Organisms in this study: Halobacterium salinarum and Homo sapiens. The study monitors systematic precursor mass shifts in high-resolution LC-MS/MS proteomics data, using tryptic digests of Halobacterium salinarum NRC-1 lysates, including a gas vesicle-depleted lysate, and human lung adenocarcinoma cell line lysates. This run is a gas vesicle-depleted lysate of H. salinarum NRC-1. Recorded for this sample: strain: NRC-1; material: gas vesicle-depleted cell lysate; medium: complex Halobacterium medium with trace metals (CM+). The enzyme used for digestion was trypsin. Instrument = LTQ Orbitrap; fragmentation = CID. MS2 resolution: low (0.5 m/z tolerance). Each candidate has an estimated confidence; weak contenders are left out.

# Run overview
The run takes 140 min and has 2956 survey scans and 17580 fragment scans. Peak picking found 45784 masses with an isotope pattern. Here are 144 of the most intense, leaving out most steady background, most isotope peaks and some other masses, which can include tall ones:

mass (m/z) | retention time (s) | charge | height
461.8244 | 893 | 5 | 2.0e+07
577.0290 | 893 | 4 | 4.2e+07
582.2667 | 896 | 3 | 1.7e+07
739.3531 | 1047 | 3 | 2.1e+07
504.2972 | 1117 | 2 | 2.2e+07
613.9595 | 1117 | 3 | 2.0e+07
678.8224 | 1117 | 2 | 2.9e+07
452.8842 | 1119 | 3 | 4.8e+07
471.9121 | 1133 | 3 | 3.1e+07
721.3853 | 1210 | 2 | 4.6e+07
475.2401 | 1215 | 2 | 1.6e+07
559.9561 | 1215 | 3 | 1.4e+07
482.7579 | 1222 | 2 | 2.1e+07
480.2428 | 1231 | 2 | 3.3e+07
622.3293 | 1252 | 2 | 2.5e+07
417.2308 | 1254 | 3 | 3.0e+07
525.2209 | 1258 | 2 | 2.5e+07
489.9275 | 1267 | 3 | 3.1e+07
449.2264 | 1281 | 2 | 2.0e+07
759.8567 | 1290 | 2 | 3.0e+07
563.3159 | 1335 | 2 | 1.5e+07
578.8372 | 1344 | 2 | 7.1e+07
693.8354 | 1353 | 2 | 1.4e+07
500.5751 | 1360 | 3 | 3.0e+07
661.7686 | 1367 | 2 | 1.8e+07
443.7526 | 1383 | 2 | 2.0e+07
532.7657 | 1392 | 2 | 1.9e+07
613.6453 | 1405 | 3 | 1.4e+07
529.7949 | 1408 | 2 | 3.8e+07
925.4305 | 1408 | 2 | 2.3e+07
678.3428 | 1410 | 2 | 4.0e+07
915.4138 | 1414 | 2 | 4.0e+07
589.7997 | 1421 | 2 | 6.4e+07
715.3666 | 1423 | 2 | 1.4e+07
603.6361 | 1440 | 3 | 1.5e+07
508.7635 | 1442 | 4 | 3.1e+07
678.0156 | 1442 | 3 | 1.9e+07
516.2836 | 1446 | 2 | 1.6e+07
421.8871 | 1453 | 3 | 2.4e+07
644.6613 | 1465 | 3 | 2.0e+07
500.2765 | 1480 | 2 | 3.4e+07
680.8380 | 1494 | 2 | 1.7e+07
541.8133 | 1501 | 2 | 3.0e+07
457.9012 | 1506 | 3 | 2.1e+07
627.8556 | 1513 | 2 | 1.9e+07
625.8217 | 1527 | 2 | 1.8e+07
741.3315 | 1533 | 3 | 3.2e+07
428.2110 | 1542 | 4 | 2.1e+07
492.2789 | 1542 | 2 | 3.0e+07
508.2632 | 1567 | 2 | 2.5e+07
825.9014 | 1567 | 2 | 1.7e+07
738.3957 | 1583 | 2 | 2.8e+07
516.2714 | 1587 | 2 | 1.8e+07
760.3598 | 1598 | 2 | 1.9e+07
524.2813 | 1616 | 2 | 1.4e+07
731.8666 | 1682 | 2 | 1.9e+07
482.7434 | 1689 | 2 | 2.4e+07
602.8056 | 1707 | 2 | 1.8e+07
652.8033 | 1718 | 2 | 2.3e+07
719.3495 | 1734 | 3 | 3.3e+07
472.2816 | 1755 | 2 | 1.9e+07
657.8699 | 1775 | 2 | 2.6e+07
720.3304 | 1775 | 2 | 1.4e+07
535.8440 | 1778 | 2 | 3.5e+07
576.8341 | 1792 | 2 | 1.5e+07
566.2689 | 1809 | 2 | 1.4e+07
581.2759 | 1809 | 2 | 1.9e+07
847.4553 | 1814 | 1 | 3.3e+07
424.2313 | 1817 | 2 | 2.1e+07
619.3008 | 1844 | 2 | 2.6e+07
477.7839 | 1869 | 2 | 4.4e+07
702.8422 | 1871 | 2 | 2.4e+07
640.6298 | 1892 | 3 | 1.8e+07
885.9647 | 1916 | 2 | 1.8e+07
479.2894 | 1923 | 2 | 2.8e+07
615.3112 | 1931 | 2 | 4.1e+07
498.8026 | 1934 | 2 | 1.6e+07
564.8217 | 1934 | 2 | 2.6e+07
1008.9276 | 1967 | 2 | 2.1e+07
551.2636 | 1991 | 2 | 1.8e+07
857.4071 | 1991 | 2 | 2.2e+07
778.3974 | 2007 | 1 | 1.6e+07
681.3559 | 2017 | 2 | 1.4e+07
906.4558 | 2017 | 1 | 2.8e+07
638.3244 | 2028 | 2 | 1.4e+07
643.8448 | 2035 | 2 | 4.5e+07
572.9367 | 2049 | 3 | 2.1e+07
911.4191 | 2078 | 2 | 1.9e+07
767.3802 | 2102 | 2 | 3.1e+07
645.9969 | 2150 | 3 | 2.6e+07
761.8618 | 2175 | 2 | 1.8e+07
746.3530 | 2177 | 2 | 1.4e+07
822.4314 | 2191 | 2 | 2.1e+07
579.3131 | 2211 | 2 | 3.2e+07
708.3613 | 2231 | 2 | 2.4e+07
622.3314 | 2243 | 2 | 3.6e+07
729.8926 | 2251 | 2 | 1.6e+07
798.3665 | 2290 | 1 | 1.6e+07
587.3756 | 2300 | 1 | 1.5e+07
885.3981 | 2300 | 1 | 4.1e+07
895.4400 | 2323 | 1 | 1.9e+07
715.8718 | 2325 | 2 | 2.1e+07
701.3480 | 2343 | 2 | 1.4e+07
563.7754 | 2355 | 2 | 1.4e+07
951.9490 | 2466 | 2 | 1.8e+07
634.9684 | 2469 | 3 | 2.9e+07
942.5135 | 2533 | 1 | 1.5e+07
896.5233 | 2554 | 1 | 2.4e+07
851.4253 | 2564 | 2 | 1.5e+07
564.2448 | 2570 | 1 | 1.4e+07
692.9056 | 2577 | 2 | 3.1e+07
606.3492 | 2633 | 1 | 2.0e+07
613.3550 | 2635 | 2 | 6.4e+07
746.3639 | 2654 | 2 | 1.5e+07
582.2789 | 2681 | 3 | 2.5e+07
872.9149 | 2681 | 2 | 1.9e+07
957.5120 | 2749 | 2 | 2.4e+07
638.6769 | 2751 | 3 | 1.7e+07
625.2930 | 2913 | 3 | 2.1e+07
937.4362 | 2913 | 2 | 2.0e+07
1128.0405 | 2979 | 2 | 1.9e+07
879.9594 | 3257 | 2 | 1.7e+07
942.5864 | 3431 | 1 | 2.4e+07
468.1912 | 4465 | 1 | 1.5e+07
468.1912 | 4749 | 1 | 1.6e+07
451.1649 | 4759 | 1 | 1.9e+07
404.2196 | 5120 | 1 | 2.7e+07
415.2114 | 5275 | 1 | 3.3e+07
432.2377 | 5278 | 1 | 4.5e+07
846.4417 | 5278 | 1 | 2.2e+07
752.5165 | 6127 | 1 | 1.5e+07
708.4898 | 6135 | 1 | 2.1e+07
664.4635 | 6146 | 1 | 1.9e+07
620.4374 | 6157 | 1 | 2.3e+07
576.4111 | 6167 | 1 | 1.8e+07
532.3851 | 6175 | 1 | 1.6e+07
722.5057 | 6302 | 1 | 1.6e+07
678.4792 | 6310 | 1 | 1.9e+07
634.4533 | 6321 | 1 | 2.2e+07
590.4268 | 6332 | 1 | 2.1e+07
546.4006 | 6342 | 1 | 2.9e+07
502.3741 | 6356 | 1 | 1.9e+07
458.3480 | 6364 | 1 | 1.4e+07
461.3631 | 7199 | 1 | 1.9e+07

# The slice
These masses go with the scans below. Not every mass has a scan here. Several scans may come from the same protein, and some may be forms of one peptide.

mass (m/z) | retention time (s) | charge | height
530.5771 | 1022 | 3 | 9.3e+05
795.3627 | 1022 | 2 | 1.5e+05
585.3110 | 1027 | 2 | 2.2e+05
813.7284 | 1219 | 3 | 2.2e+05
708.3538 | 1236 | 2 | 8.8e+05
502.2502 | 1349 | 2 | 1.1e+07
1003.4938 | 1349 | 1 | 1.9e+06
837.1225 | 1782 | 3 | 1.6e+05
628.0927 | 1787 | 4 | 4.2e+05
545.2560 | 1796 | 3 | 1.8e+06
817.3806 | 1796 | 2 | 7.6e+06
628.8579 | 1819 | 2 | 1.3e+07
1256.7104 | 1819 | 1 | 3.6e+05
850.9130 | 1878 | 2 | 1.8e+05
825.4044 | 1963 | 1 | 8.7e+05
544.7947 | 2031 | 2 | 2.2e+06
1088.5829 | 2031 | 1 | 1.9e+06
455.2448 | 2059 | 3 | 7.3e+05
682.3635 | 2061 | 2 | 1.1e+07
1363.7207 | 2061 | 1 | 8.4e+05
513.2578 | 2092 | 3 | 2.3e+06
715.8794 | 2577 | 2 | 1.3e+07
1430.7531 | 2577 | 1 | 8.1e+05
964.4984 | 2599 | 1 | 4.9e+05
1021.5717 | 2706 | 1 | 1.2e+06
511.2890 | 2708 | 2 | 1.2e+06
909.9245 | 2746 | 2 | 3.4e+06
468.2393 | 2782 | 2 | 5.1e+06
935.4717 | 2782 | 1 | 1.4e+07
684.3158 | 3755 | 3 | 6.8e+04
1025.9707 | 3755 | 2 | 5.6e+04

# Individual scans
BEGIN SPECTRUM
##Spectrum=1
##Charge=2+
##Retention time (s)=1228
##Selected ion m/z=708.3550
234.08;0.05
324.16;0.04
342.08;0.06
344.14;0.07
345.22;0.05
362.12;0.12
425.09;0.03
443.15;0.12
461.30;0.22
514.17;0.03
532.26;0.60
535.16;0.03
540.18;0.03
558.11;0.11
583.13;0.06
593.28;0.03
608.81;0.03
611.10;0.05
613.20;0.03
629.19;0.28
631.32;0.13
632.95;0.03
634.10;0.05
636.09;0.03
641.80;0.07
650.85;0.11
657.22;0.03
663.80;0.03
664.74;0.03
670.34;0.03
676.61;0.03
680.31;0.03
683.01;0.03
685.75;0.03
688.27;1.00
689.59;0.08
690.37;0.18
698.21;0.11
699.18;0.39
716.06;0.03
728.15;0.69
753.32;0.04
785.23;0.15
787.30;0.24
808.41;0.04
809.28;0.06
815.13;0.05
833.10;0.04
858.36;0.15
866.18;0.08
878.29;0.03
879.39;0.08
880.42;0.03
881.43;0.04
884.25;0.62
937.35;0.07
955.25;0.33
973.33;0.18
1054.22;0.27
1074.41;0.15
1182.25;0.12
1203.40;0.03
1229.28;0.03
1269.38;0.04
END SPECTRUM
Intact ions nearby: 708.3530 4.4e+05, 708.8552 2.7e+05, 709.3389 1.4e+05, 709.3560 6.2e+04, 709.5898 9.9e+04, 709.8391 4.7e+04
Fragment ions: 234.08 y2, 362.12 y3, 461.30 y4, 532.26 y5, 631.32 y6, 688.27 y7, 787.30 y8, 858.36 y9, 973.33 y10, 1074.41 y11, 1203.40 y12, 650.85 y13^2+, 342.08 b3, 558.11 b5, 629.19 b6, 728.15 b7, 785.23 b8, 884.25 b9, 955.25 b10, 1054.22 b11, 1182.25 b12, 1269.38 b13, 344.14 y3-18, 514.17 y5-18, 613.20 y6-18, 670.34 y7-18, 324.16 b3-18, 425.09 b4-18, 540.18 b5-18, 611.10 b6-18, 866.18 b9-18, 937.35 b10-18, 443.15 b4 or y4-18, 699.18 precursor-18^2+
Assignment: DPETDAVGVAVQSK (prob. 99%)
From: DUF1028 family protein (VNG_1422H, Q9HPY0)

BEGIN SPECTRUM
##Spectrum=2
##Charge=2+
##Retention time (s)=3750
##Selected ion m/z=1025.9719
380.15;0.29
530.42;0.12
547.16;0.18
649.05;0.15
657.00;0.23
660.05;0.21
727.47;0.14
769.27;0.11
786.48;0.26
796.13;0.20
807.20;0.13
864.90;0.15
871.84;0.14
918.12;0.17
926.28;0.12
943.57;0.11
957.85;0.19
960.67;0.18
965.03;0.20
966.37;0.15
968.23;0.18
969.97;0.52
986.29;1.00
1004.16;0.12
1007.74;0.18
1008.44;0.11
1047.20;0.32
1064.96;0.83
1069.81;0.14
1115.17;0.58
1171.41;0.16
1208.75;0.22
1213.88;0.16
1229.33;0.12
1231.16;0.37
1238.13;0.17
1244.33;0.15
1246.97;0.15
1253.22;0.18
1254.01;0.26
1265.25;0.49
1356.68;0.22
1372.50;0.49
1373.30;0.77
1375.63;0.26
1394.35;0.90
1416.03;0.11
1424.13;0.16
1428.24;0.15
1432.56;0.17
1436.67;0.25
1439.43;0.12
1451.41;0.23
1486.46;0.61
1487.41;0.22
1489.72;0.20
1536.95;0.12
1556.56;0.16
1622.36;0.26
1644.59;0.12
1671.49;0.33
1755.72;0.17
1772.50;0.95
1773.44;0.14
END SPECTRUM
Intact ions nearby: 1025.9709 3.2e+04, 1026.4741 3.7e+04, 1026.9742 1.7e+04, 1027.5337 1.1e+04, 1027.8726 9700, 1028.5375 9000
Fragment ions: 380.15 y3, 807.20 y7, 1265.25 y11, 1394.35 y12, 1622.36 y14, 657.00 b6, 986.29 b9, 1115.17 b10, 1244.33 b11, 1373.30 b12, 1486.46 b13, 1671.49 b15, 1772.50 b16, 660.05 y6-18, 918.12 y8-18, 968.23 b9-18, 1487.41 b13 M+1, 1773.44 b16 M+1
Assignment: GLEEDIESLEEEIANTPY (prob. 99%)
From: Uncharacterized GTP-binding protein VNG_1111G (VNG_1111G, P17103)

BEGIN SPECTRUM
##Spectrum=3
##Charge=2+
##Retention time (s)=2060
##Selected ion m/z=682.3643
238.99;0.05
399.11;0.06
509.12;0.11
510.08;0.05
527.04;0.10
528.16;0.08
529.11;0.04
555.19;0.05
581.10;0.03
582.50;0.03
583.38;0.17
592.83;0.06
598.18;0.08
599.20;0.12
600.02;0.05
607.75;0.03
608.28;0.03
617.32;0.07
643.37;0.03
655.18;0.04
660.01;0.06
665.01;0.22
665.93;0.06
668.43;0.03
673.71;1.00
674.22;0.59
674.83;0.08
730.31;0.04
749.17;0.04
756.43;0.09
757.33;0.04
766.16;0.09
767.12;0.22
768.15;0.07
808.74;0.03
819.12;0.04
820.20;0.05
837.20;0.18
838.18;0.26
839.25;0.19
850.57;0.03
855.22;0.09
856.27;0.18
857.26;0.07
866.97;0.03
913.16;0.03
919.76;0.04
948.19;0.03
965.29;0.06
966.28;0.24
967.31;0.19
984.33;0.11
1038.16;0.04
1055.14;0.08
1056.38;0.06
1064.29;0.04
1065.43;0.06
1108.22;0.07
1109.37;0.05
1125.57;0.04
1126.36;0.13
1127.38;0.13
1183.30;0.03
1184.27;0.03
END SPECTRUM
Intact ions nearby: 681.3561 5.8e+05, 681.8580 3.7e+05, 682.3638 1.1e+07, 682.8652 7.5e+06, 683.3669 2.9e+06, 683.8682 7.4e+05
Fragment ions: 238.99 y2, 608.28 y7, 766.16 y9, 837.20 y10, 1064.29 y13, 399.11 b4, 527.04 b6, 598.18 b7, 655.18 b8, 756.43 b9, 855.22 b10, 1125.57 b14, 509.12 y6 or b6-18, 674.22 precursor-17^2+, 757.33 b9 M+1
Assignment: VSIVGAAGTVGAAAGY (prob. 99%)
From: Malate dehydrogenase (mdh, Q9HMV8)

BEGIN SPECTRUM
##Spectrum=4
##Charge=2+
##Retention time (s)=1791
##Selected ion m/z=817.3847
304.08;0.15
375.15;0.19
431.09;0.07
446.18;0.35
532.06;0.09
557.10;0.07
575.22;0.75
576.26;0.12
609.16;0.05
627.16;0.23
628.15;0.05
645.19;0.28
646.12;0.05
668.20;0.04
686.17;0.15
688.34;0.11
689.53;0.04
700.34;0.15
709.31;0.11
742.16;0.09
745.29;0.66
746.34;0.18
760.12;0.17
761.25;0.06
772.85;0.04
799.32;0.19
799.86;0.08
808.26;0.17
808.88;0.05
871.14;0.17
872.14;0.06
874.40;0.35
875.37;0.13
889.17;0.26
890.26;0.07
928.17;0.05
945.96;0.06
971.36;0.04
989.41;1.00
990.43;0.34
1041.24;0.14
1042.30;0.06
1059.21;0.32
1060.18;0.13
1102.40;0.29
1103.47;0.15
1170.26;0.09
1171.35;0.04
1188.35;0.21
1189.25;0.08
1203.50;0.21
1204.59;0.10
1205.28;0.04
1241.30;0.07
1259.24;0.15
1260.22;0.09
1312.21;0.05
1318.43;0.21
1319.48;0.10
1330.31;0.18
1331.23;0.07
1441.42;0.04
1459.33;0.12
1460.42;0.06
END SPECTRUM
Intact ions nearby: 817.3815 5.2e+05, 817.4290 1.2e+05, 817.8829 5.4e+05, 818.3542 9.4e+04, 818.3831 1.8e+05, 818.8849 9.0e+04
Fragment ions: 304.08 y2, 375.15 y3, 446.18 y4, 575.22 y5, 688.34 y6, 745.29 y7, 874.40 y8, 989.41 y9, 1102.40 y10, 1203.50 y11, 1318.43 y12, 709.31 y13^2+, 431.09 b4, 532.06 b5, 645.19 b6, 760.12 b7, 889.17 b8, 1059.21 b10, 1188.35 b11, 1259.24 b12, 1330.31 b13, 1459.33 b14, 557.10 y5-18, 971.36 y9-18, 700.34 y13-18^2+, 627.16 b6-18, 742.16 b7-18, 871.14 b8-18, 928.17 b9-18, 1041.24 b10-18, 1170.26 b11-18, 1241.30 b12-18, 1441.42 b14-18, 808.26 precursor-18^2+, 576.26 y5 M+1, 628.15 b6-18 M+1, 646.12 b6 M+1, 689.53 y6 M+1, 746.34 y7 M+1, 761.25 b7 M+1, 872.14 b8-18 M+1, 875.37 y8 M+1, 890.26 b8 M+1, 990.43 y9 M+1, 1042.30 b10-18 M+1, 1060.18 b10 M+1, 1103.47 y10 M+1, 1171.35 b11-18 M+1, 1189.25 b11 M+1, 1204.59 y11 M+1, 1260.22 b12 M+1, 1319.48 y12 M+1, 1331.23 b13 M+1, 1460.42 b14 M+1
Assignment: TDVDTLDEGIEAAER (prob. 99%)
From: Phosphoribosyl transferase (trpD2, Q9HNW7)

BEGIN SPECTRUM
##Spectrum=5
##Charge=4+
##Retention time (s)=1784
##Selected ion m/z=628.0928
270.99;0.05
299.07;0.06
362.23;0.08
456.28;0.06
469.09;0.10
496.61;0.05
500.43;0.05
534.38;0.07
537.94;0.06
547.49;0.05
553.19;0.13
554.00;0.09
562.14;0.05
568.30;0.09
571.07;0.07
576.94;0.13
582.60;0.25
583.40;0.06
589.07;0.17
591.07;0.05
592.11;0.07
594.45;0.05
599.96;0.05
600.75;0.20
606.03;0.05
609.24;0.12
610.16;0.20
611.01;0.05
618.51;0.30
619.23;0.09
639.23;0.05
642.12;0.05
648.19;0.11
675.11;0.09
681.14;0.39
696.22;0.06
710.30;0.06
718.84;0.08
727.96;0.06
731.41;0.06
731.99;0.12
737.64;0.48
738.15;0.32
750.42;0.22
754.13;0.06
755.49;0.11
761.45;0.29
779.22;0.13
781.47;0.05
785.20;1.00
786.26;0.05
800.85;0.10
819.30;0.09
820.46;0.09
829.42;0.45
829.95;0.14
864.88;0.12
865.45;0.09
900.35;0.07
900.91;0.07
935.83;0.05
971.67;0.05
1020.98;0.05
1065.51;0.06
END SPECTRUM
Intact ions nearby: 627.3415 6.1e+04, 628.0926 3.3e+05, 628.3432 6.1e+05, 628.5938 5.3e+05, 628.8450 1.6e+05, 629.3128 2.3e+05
Fragment ions: 362.23 y3, 750.42 y14^2+, 800.85 y15^2+, 829.42 y16^2+, 864.88 y17^2+, 600.75 y18^3+, 971.67 y20^2+, 648.19 y20^3+, 1020.98 y21^2+, 681.14 y21^3+, 718.84 y22^3+, 737.64 y23^3+, 761.45 y24^3+, 785.20 y25^3+, 299.07 b4, 469.09 b6, 568.30 b7, 781.47 b10, 820.46 y16-18^2+
Assignment: GVAAGIVAAAAGTPIVVHSGDHVPSQK (prob. 99%)
From: Phosphoribosyl transferase (trpD2, Q9HNW7)

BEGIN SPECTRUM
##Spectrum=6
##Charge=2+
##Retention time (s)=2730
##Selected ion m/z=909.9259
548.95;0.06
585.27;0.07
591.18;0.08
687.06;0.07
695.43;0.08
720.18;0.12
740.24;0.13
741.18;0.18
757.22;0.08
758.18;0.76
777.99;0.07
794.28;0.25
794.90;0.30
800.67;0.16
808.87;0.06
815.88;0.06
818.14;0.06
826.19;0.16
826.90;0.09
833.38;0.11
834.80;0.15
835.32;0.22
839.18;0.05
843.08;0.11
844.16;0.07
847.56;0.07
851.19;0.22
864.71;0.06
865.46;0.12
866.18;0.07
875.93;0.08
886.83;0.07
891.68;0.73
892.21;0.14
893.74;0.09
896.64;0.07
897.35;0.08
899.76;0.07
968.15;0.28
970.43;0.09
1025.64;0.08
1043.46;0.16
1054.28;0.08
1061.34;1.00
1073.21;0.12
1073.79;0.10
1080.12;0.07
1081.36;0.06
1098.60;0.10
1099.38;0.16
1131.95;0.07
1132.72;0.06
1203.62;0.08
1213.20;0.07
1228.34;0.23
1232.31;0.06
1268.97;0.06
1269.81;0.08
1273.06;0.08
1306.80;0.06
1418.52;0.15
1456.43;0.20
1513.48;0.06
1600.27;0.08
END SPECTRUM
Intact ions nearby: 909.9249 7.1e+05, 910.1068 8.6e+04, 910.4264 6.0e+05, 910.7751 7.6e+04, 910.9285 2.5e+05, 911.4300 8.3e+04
Fragment ions: 591.18 y6, 720.18 y7, 851.19 y8, 1061.34 y10, 1418.52 y14, 687.06 b7, 758.18 b8, 1099.38 b11, 1228.34 b12, 1456.43 b14, 1513.48 b15, 740.24 b8-18, 741.18 b8-17
Assignment: TDLAGDNAPIMEDIGSSL (prob. 99%)
From: Malate dehydrogenase (mdh, Q9HMV8)

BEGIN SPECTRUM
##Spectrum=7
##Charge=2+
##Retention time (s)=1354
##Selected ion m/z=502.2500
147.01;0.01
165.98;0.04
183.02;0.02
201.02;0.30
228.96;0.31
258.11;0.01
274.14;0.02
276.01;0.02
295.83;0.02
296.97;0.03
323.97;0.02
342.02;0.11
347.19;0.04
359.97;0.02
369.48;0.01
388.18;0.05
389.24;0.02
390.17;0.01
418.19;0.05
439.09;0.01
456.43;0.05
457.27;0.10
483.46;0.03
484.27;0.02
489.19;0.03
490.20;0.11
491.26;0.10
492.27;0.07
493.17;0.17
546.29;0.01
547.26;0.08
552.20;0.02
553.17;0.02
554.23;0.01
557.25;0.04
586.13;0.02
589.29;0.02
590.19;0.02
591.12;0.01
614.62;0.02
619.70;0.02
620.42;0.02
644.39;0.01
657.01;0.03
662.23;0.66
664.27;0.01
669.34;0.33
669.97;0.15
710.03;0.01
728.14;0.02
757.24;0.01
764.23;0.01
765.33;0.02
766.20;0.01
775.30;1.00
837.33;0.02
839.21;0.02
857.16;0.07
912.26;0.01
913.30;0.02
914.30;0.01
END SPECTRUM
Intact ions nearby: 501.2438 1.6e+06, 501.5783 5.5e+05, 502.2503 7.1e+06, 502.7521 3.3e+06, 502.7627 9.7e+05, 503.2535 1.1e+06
Fragment ions: 276.01 y2, 347.19 y3, 418.19 y4, 547.26 y5, 662.23 y6, 775.30 y7, 388.18 y7^2+, 228.96 b2, 342.02 b3, 457.27 b4, 586.13 b5, 728.14 b7, 857.16 b8, 839.21 b8-18, 201.02 a2, 493.17 precursor-18^2+
Assignment: DLLDEAAEK (prob. 99%)
From: Malate dehydrogenase (mdh, Q9HMV8)

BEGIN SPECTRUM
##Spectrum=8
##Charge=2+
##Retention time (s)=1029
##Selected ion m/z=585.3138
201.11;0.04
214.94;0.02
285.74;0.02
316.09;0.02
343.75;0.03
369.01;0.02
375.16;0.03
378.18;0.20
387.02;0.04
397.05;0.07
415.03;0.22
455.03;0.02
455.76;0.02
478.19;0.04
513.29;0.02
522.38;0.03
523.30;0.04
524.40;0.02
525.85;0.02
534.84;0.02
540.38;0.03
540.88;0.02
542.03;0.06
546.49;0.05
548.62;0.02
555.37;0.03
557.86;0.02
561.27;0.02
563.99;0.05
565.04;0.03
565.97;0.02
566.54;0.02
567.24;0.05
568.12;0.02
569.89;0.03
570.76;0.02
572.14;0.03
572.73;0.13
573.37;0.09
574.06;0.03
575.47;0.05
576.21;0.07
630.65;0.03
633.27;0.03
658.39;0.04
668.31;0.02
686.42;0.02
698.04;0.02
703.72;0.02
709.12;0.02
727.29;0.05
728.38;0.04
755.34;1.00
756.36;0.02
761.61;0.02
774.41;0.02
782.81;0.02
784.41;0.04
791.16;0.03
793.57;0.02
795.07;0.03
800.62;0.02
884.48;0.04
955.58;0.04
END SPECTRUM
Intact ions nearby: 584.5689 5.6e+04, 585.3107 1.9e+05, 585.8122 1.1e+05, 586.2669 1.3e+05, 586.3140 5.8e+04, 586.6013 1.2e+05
Fragment ions: 375.16 y3, 658.39 y6, 755.34 y7, 378.18 y7^2+, 884.48 y8, 955.58 y9, 415.03 b4, 397.05 b4-18, 756.36 y7 M+1
Assignment: VDAEPPSVTVR (prob. 80%) or something else (prob. 20%)
From: Uncharacterized GTP-binding protein VNG_1111G (VNG_1111G, P17103), if the peptide is right

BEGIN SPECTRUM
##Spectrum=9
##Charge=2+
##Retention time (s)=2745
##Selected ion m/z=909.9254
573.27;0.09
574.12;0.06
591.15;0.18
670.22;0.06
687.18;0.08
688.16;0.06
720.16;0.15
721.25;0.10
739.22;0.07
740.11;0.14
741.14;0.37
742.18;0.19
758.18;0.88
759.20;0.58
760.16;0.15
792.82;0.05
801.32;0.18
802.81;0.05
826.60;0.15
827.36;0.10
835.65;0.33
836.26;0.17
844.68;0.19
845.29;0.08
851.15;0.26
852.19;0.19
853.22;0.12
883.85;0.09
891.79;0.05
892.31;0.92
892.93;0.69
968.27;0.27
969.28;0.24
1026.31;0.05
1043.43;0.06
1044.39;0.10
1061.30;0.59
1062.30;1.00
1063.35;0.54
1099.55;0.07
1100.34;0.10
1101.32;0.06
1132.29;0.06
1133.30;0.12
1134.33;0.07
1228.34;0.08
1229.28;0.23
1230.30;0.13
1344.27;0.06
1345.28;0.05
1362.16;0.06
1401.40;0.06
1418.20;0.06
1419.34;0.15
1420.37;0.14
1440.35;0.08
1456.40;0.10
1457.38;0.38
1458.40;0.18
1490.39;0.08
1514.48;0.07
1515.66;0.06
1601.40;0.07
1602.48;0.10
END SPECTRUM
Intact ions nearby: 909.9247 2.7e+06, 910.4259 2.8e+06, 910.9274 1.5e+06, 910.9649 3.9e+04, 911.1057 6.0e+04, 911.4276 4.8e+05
The same precursor as scan 6 and at about the same time. Shared peaks include scan 6's b8, b11, b12, b14, y6, y7, y8 and y10.
Fragment ions: 591.15 y6, 720.16 y7, 851.15 y8, 1061.30 y10, 1132.29 y11, 1602.48 y16, 687.18 b7, 758.18 b8, 968.27 b10, 1099.55 b11, 1228.34 b12, 1456.40 b14, 1043.43 y10-18, 1401.40 y14-17, 670.22 b7-17, 740.11 b8-18, 741.14 b8-17, 573.27 b6 or y6-18, 742.18 b8-17 M+1
Assignment: TDLAGDNAPIMEDIGSSL (prob. 99%)
From: Malate dehydrogenase (mdh, Q9HMV8)

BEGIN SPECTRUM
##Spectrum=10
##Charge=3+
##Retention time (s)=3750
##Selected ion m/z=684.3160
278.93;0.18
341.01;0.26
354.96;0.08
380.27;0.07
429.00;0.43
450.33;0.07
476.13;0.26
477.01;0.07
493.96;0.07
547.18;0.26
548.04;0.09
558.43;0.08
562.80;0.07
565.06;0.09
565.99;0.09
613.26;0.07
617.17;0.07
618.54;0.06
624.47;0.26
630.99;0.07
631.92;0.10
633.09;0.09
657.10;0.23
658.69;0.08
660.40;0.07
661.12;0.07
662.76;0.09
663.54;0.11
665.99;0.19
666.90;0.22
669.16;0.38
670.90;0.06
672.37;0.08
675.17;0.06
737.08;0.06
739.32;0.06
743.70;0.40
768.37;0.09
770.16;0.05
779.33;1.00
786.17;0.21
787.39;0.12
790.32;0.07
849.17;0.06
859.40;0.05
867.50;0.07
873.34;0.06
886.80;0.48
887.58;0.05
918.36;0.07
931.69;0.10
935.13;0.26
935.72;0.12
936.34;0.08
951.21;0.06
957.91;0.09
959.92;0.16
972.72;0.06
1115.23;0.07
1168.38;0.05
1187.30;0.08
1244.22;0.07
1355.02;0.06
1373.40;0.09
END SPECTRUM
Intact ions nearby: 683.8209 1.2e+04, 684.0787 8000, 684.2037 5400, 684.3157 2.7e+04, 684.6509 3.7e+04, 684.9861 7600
The same neutral mass as scan 2, in a different charge state and at about the same time. Shared peaks include that scan's b6, b10, b11 and b12.
Fragment ions: 278.93 y2, 565.06 y5, 429.00 b4, 657.10 b6, 786.17 b7, 873.34 b8, 1115.23 b10, 1244.22 b11, 1373.40 b12, 743.70 b13^2+, 779.33 b14^2+, 886.80 b16^2+, 935.13 b17^2+, 476.13 y4-18, 547.18 y5-18, 661.12 y6-17, 918.36 y8-18, 770.16 b14-18^2+, 548.04 y5-18 M+1
Assignment: GLEEDIESLEEEIANTPY (prob. 99%)
From: Uncharacterized GTP-binding protein VNG_1111G (VNG_1111G, P17103)

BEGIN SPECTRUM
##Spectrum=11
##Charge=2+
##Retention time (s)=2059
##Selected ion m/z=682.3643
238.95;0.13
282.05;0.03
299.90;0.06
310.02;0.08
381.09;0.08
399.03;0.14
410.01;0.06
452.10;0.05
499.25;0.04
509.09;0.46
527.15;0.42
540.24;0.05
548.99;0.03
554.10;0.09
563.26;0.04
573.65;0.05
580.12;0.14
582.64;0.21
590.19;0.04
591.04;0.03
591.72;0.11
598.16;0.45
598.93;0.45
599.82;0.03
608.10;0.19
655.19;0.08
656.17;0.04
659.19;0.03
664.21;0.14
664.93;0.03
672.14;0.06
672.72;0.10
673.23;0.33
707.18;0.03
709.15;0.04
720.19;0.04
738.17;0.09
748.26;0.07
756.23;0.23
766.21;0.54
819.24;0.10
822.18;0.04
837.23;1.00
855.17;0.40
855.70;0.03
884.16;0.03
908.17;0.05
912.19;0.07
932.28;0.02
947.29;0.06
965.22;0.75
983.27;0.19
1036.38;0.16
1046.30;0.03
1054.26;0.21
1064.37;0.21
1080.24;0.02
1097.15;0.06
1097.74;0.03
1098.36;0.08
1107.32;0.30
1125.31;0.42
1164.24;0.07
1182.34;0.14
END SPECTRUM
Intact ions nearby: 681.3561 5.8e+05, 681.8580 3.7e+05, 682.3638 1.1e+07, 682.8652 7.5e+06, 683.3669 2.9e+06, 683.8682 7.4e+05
Same precursor as scan 3 and at about the same time. Shared peaks include scan 3's b9, b10, b14, y2, y7, y9, y10 and y13.
Fragment ions: 238.95 y2, 310.02 y3, 452.10 y5, 509.09 y6, 608.10 y7, 709.15 y8, 766.21 y9, 837.23 y10, 908.17 y11, 965.22 y12, 1064.37 y13, 299.90 b3, 399.03 b4, 527.15 b6, 598.16 b7, 655.19 b8, 756.23 b9, 855.17 b10, 912.19 b11, 983.27 b12, 1054.26 b13, 1125.31 b14, 1182.34 b15, 590.19 y7-18, 748.26 y9-18, 819.24 y10-18, 947.29 y12-18, 1046.30 y13-18, 282.05 b3-18, 580.12 b7-18, 738.17 b9-18, 1036.38 b13-18, 499.25 a6, 673.23 precursor-18^2+, 656.17 b8 M+1
Assignment: VSIVGAAGTVGAAAGY (prob. 99%)
From: Malate dehydrogenase (mdh, Q9HMV8)

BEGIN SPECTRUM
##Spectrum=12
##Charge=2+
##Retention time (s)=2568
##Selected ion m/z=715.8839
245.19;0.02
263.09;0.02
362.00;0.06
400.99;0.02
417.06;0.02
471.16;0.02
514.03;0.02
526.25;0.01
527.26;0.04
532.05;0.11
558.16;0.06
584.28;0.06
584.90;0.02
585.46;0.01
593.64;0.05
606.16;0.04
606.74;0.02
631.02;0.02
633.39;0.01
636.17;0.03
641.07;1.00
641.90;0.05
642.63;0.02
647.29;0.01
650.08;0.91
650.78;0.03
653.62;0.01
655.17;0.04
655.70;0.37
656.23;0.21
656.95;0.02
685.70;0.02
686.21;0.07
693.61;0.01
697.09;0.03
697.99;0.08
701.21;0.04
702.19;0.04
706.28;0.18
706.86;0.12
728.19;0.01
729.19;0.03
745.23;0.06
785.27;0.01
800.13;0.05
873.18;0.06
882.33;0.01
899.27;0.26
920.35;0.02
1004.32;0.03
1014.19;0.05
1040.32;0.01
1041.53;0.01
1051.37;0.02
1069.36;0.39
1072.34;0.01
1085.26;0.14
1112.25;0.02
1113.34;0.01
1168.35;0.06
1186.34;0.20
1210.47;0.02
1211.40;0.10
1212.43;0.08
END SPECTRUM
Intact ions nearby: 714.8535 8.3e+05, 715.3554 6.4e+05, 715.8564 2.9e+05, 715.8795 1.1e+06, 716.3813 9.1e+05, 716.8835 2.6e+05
Fragment ions: 417.06 y4, 532.05 y5, 745.23 y7, 873.18 y8, 1069.36 y10, 362.00 b3, 558.16 b5, 686.21 b6, 800.13 b7, 899.27 b8, 1014.19 b9, 1085.26 b10, 1186.34 b11, 706.86 precursor-18^2+
Assignment: FDVPVQNVDATIL (prob. 90%)
From: Malate dehydrogenase (mdh, Q9HMV8)

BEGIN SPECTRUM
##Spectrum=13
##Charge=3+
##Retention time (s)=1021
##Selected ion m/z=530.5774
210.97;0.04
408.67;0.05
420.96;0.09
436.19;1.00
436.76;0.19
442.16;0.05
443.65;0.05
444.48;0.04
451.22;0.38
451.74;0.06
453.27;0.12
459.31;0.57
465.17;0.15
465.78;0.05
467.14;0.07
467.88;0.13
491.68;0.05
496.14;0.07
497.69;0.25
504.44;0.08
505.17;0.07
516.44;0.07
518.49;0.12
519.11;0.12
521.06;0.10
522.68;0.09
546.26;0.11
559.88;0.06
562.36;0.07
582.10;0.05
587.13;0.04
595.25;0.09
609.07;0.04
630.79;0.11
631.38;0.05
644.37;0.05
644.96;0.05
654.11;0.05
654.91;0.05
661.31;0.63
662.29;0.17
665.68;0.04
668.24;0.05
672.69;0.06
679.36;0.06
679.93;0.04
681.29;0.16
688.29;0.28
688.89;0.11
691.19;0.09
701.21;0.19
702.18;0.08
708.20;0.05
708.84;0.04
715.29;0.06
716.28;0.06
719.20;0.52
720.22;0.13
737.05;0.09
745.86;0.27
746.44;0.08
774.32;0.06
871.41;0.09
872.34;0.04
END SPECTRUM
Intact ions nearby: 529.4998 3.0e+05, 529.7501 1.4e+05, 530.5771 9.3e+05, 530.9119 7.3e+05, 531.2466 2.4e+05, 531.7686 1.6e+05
Fragment ions: 546.26 y4, 661.31 y5, 774.32 y6, 871.41 y7, 436.19 y7^2+, 562.36 y9^2+, 630.79 y10^2+, 420.96 y10^3+, 688.29 y11^2+, 459.31 y11^3+, 745.86 y12^2+, 497.69 y12^3+, 467.14 b4, 582.10 b5, 719.20 b6, 408.67 b7^2+, 465.17 b8^2+, 522.68 b9^2+, 701.21 b6-18, 662.29 y5 M+1, 702.18 b6-18 M+1, 720.22 b6 M+1, 872.34 y7 M+1
Assignment: VDDHDHPIDELER (prob. 99%)
From: DUF1028 family protein (VNG_1422H, Q9HPY0)

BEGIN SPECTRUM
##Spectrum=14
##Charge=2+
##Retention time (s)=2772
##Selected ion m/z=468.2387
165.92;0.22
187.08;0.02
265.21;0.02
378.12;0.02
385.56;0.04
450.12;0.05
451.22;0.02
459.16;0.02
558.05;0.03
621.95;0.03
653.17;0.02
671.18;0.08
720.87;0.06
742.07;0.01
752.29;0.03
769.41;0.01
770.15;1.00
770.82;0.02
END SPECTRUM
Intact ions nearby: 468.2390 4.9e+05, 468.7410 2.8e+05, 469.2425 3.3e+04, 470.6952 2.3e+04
Fragment ions: 165.92 y1, 378.12 y3, 558.05 b5, 671.18 b6, 770.15 b7, 653.17 b6-18, 752.29 b7-18
Assignment: DVVDELVF (prob. 99%)
From: Malate dehydrogenase (mdh, Q9HMV8)

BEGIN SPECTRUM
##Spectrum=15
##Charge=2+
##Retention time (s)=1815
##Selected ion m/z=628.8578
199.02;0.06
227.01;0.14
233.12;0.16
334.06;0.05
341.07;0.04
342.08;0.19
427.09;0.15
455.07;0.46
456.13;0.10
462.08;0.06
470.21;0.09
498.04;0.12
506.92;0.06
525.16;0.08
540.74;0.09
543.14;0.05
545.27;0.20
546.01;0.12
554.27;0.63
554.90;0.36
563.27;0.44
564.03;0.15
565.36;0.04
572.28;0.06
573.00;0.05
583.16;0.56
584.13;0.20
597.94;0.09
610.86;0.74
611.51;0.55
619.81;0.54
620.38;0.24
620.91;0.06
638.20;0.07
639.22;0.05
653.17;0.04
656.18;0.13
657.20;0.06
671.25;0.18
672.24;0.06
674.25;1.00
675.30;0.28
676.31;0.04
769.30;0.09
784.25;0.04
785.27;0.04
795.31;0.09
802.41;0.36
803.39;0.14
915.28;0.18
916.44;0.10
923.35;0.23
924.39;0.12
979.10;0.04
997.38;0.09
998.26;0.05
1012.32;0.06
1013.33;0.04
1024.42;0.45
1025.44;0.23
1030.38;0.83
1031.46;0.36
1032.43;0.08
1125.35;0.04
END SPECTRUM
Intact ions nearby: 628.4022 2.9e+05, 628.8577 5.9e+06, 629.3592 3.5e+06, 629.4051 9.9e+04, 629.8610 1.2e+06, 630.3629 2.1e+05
Fragment ions: 233.12 y2, 334.06 y3, 462.08 y4, 674.25 y6, 802.41 y7, 915.28 y8, 1030.38 y9, 572.28 y10^2+, 227.01 b2, 342.08 b3, 455.07 b4, 583.16 b5, 795.31 b7, 923.35 b8, 1024.42 b9, 656.18 y6-18, 784.25 y7-18, 1012.32 y9-18, 565.36 b5-18, 199.02 a2, 427.09 a4, 563.27 b10^2+ or y10-18^2+, 619.81 precursor-18^2+, 456.13 b4 M+1, 584.13 b5 M+1, 675.30 y6 M+1, 803.39 y7 M+1, 916.44 y8 M+1, 924.39 b8 M+1, 1025.44 b9 M+1, 1031.46 y9 M+1
Assignment: ILDLKPDQTTL (prob. 99%)
From: Phosphoribosyl transferase (trpD2, Q9HNW7)

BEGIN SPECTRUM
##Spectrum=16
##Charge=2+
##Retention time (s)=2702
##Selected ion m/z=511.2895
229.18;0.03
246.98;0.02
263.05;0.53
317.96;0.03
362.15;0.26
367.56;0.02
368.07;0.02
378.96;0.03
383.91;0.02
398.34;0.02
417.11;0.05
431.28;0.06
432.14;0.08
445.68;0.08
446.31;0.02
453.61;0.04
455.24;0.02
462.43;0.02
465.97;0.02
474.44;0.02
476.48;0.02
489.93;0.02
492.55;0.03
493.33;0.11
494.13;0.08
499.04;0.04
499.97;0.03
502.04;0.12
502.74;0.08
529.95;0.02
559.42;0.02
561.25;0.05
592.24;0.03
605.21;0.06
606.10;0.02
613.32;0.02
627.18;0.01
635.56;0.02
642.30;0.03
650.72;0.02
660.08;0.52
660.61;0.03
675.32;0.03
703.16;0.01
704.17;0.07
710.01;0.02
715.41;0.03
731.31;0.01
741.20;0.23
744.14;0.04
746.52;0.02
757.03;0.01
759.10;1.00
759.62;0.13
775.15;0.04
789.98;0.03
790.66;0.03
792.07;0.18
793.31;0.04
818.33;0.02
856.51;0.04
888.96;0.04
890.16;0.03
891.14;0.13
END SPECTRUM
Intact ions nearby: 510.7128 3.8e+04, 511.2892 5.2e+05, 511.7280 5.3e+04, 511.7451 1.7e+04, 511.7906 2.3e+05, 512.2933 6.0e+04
Fragment ions: 263.05 y2, 362.15 y3, 605.21 y6, 704.17 y7, 317.96 b3, 417.11 b4, 561.25 b6, 660.08 b7, 759.10 b8, 229.18 b2-18, 642.30 b7-18, 741.20 b8-18, 502.04 precursor-18^2+, 606.10 y6 M+1
Assignment: FVAVGSVVPF (prob. 99%)
From: DUF1028 family protein (VNG_1422H, Q9HPY0)

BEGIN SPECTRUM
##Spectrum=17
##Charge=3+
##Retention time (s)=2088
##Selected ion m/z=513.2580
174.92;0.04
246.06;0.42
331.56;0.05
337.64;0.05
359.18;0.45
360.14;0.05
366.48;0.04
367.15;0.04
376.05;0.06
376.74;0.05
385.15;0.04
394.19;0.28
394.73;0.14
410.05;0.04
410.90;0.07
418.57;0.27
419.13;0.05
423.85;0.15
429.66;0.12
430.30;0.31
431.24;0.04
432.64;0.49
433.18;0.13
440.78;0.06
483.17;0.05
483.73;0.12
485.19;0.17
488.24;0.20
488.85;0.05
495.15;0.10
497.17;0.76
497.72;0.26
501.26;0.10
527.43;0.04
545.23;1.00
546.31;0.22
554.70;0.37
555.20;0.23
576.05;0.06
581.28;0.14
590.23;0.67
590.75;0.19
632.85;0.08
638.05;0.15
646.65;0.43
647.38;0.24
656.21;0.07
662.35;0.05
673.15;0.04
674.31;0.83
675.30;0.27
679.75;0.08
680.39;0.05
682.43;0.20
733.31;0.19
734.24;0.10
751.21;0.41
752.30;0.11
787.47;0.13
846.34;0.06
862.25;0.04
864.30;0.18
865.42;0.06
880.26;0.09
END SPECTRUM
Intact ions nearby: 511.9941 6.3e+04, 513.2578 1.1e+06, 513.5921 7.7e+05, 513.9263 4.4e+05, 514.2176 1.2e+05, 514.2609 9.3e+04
Fragment ions: 174.92 y1, 246.06 y2, 359.18 y3, 430.30 y4, 545.23 y5, 674.31 y6, 337.64 y6^2+, 787.47 y7, 394.19 y7^2+, 429.66 y8^2+, 751.21 b7, 376.05 b7^2+, 864.30 b8, 432.64 b8^2+, 497.17 b9^2+, 554.70 b10^2+, 590.23 b11^2+, 646.65 b12^2+, 682.43 b13^2+, 656.21 y6-18, 385.15 y7-18^2+, 733.31 b7-18, 367.15 b7-18^2+, 846.34 b8-18, 423.85 b8-18^2+, 488.24 b9-18^2+, 581.28 b11-18^2+ or a5, 360.14 y3 M+1, 431.24 y4 M+1, 546.31 y5 M+1, 675.30 y6 M+1, 734.24 b7-18 M+1, 752.30 b7 M+1, 865.42 b8 M+1
Assignment: ENHDLAALEDALAR (prob. 99%)
From: DUF1028 family protein (VNG_1422H, Q9HPY0)

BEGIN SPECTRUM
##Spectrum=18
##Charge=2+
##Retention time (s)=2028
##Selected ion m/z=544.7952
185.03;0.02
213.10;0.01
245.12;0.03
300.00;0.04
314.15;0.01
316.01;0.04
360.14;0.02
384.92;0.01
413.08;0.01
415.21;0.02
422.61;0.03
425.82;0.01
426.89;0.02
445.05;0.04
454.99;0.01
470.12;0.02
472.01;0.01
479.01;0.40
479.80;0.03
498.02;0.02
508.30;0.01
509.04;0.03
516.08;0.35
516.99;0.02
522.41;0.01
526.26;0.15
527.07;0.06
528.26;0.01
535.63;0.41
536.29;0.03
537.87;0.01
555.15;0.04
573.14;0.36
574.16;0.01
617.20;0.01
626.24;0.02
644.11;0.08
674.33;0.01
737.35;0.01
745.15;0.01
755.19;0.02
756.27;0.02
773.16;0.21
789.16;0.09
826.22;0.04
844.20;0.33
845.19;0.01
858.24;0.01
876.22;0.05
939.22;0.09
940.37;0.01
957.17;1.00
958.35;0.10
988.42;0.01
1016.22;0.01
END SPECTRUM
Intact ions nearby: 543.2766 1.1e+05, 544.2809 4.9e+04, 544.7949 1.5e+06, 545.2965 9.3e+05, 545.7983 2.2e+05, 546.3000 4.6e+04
Fragment ions: 245.12 y2, 316.01 y3, 445.05 y4, 516.08 y5, 789.16 y8, 876.22 y9, 300.00 b3, 573.14 b6, 644.11 b7, 773.16 b8, 844.20 b9, 957.17 b10, 555.15 b6-18, 755.19 b8-18, 826.22 b9-18, 939.22 b10-18, 535.63 precursor-18^2+, 516.99 y5 M+1, 574.16 b6 M+1, 845.19 b9 M+1, 940.37 b10-18 M+1, 958.35 b10 M+1
Assignment: VISDGTAEALL (prob. 99%)
From: Phosphoribosyl transferase (trpD2, Q9HNW7)

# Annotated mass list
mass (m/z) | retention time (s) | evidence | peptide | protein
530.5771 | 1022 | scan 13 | VDDHDHPIDELER | DUF1028 family protein (Q9HPY0)
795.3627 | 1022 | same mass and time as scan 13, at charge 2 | VDDHDHPIDELER | DUF1028 family protein (Q9HPY0)
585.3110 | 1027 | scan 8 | VDAEPPSVTVR (uncertain) | VNG_1111G, if the peptide is right
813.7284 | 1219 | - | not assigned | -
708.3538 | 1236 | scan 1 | DPETDAVGVAVQSK | DUF1028 family protein (Q9HPY0)
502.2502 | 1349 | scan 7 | DLLDEAAEK | mdh
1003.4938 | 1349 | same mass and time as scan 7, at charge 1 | DLLDEAAEK | mdh
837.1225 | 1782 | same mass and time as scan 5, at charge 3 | GVAAGIVAAAAGTPIVVHSGDHVPSQK | trpD2
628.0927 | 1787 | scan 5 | GVAAGIVAAAAGTPIVVHSGDHVPSQK | trpD2
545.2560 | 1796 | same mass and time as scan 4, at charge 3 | TDVDTLDEGIEAAER | trpD2
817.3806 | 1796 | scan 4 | TDVDTLDEGIEAAER | trpD2
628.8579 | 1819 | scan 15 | ILDLKPDQTTL | trpD2
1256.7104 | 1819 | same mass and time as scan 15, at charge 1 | ILDLKPDQTTL | trpD2
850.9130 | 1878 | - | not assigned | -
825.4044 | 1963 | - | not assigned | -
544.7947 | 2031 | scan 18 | VISDGTAEALL | trpD2
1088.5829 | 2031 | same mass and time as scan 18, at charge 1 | VISDGTAEALL | trpD2
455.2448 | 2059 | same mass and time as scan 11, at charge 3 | VSIVGAAGTVGAAAGY | mdh
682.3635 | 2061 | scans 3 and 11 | VSIVGAAGTVGAAAGY | mdh
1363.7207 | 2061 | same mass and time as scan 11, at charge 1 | VSIVGAAGTVGAAAGY | mdh
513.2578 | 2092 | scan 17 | ENHDLAALEDALAR | DUF1028 family protein (Q9HPY0)
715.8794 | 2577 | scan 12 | FDVPVQNVDATIL | mdh
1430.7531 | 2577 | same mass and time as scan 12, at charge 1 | FDVPVQNVDATIL | mdh
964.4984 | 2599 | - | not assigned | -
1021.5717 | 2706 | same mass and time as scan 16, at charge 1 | FVAVGSVVPF | DUF1028 family protein (Q9HPY0)
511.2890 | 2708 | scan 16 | FVAVGSVVPF | DUF1028 family protein (Q9HPY0)
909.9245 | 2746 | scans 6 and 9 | TDLAGDNAPIMEDIGSSL | mdh
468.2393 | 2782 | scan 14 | DVVDELVF | mdh
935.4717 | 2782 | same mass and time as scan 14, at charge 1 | DVVDELVF | mdh
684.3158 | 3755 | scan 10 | GLEEDIESLEEEIANTPY | VNG_1111G
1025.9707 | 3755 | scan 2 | GLEEDIESLEEEIANTPY | VNG_1111G

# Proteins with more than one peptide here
- Scans 1, 13, 16 and 17: 4 peptides of DUF1028 family protein (VNG_1422H, Q9HPY0). These scans cover residues 9-32, 186-198 and 263-276 of its 303 residues.
- Scans 3, 6, 7, 9, 11, 12 and 14: 5 peptides of Malate dehydrogenase (mdh, Q9HMV8). These scans cover residues 4-19, 25-32, 90-107, 161-173 and 287-295 of its 304 residues.
- Scans 4, 5, 15 and 18: 4 peptides of Phosphoribosyl transferase (trpD2, Q9HNW7). These scans cover residues 40-50, 105-131 and 321-346 of its 352 residues.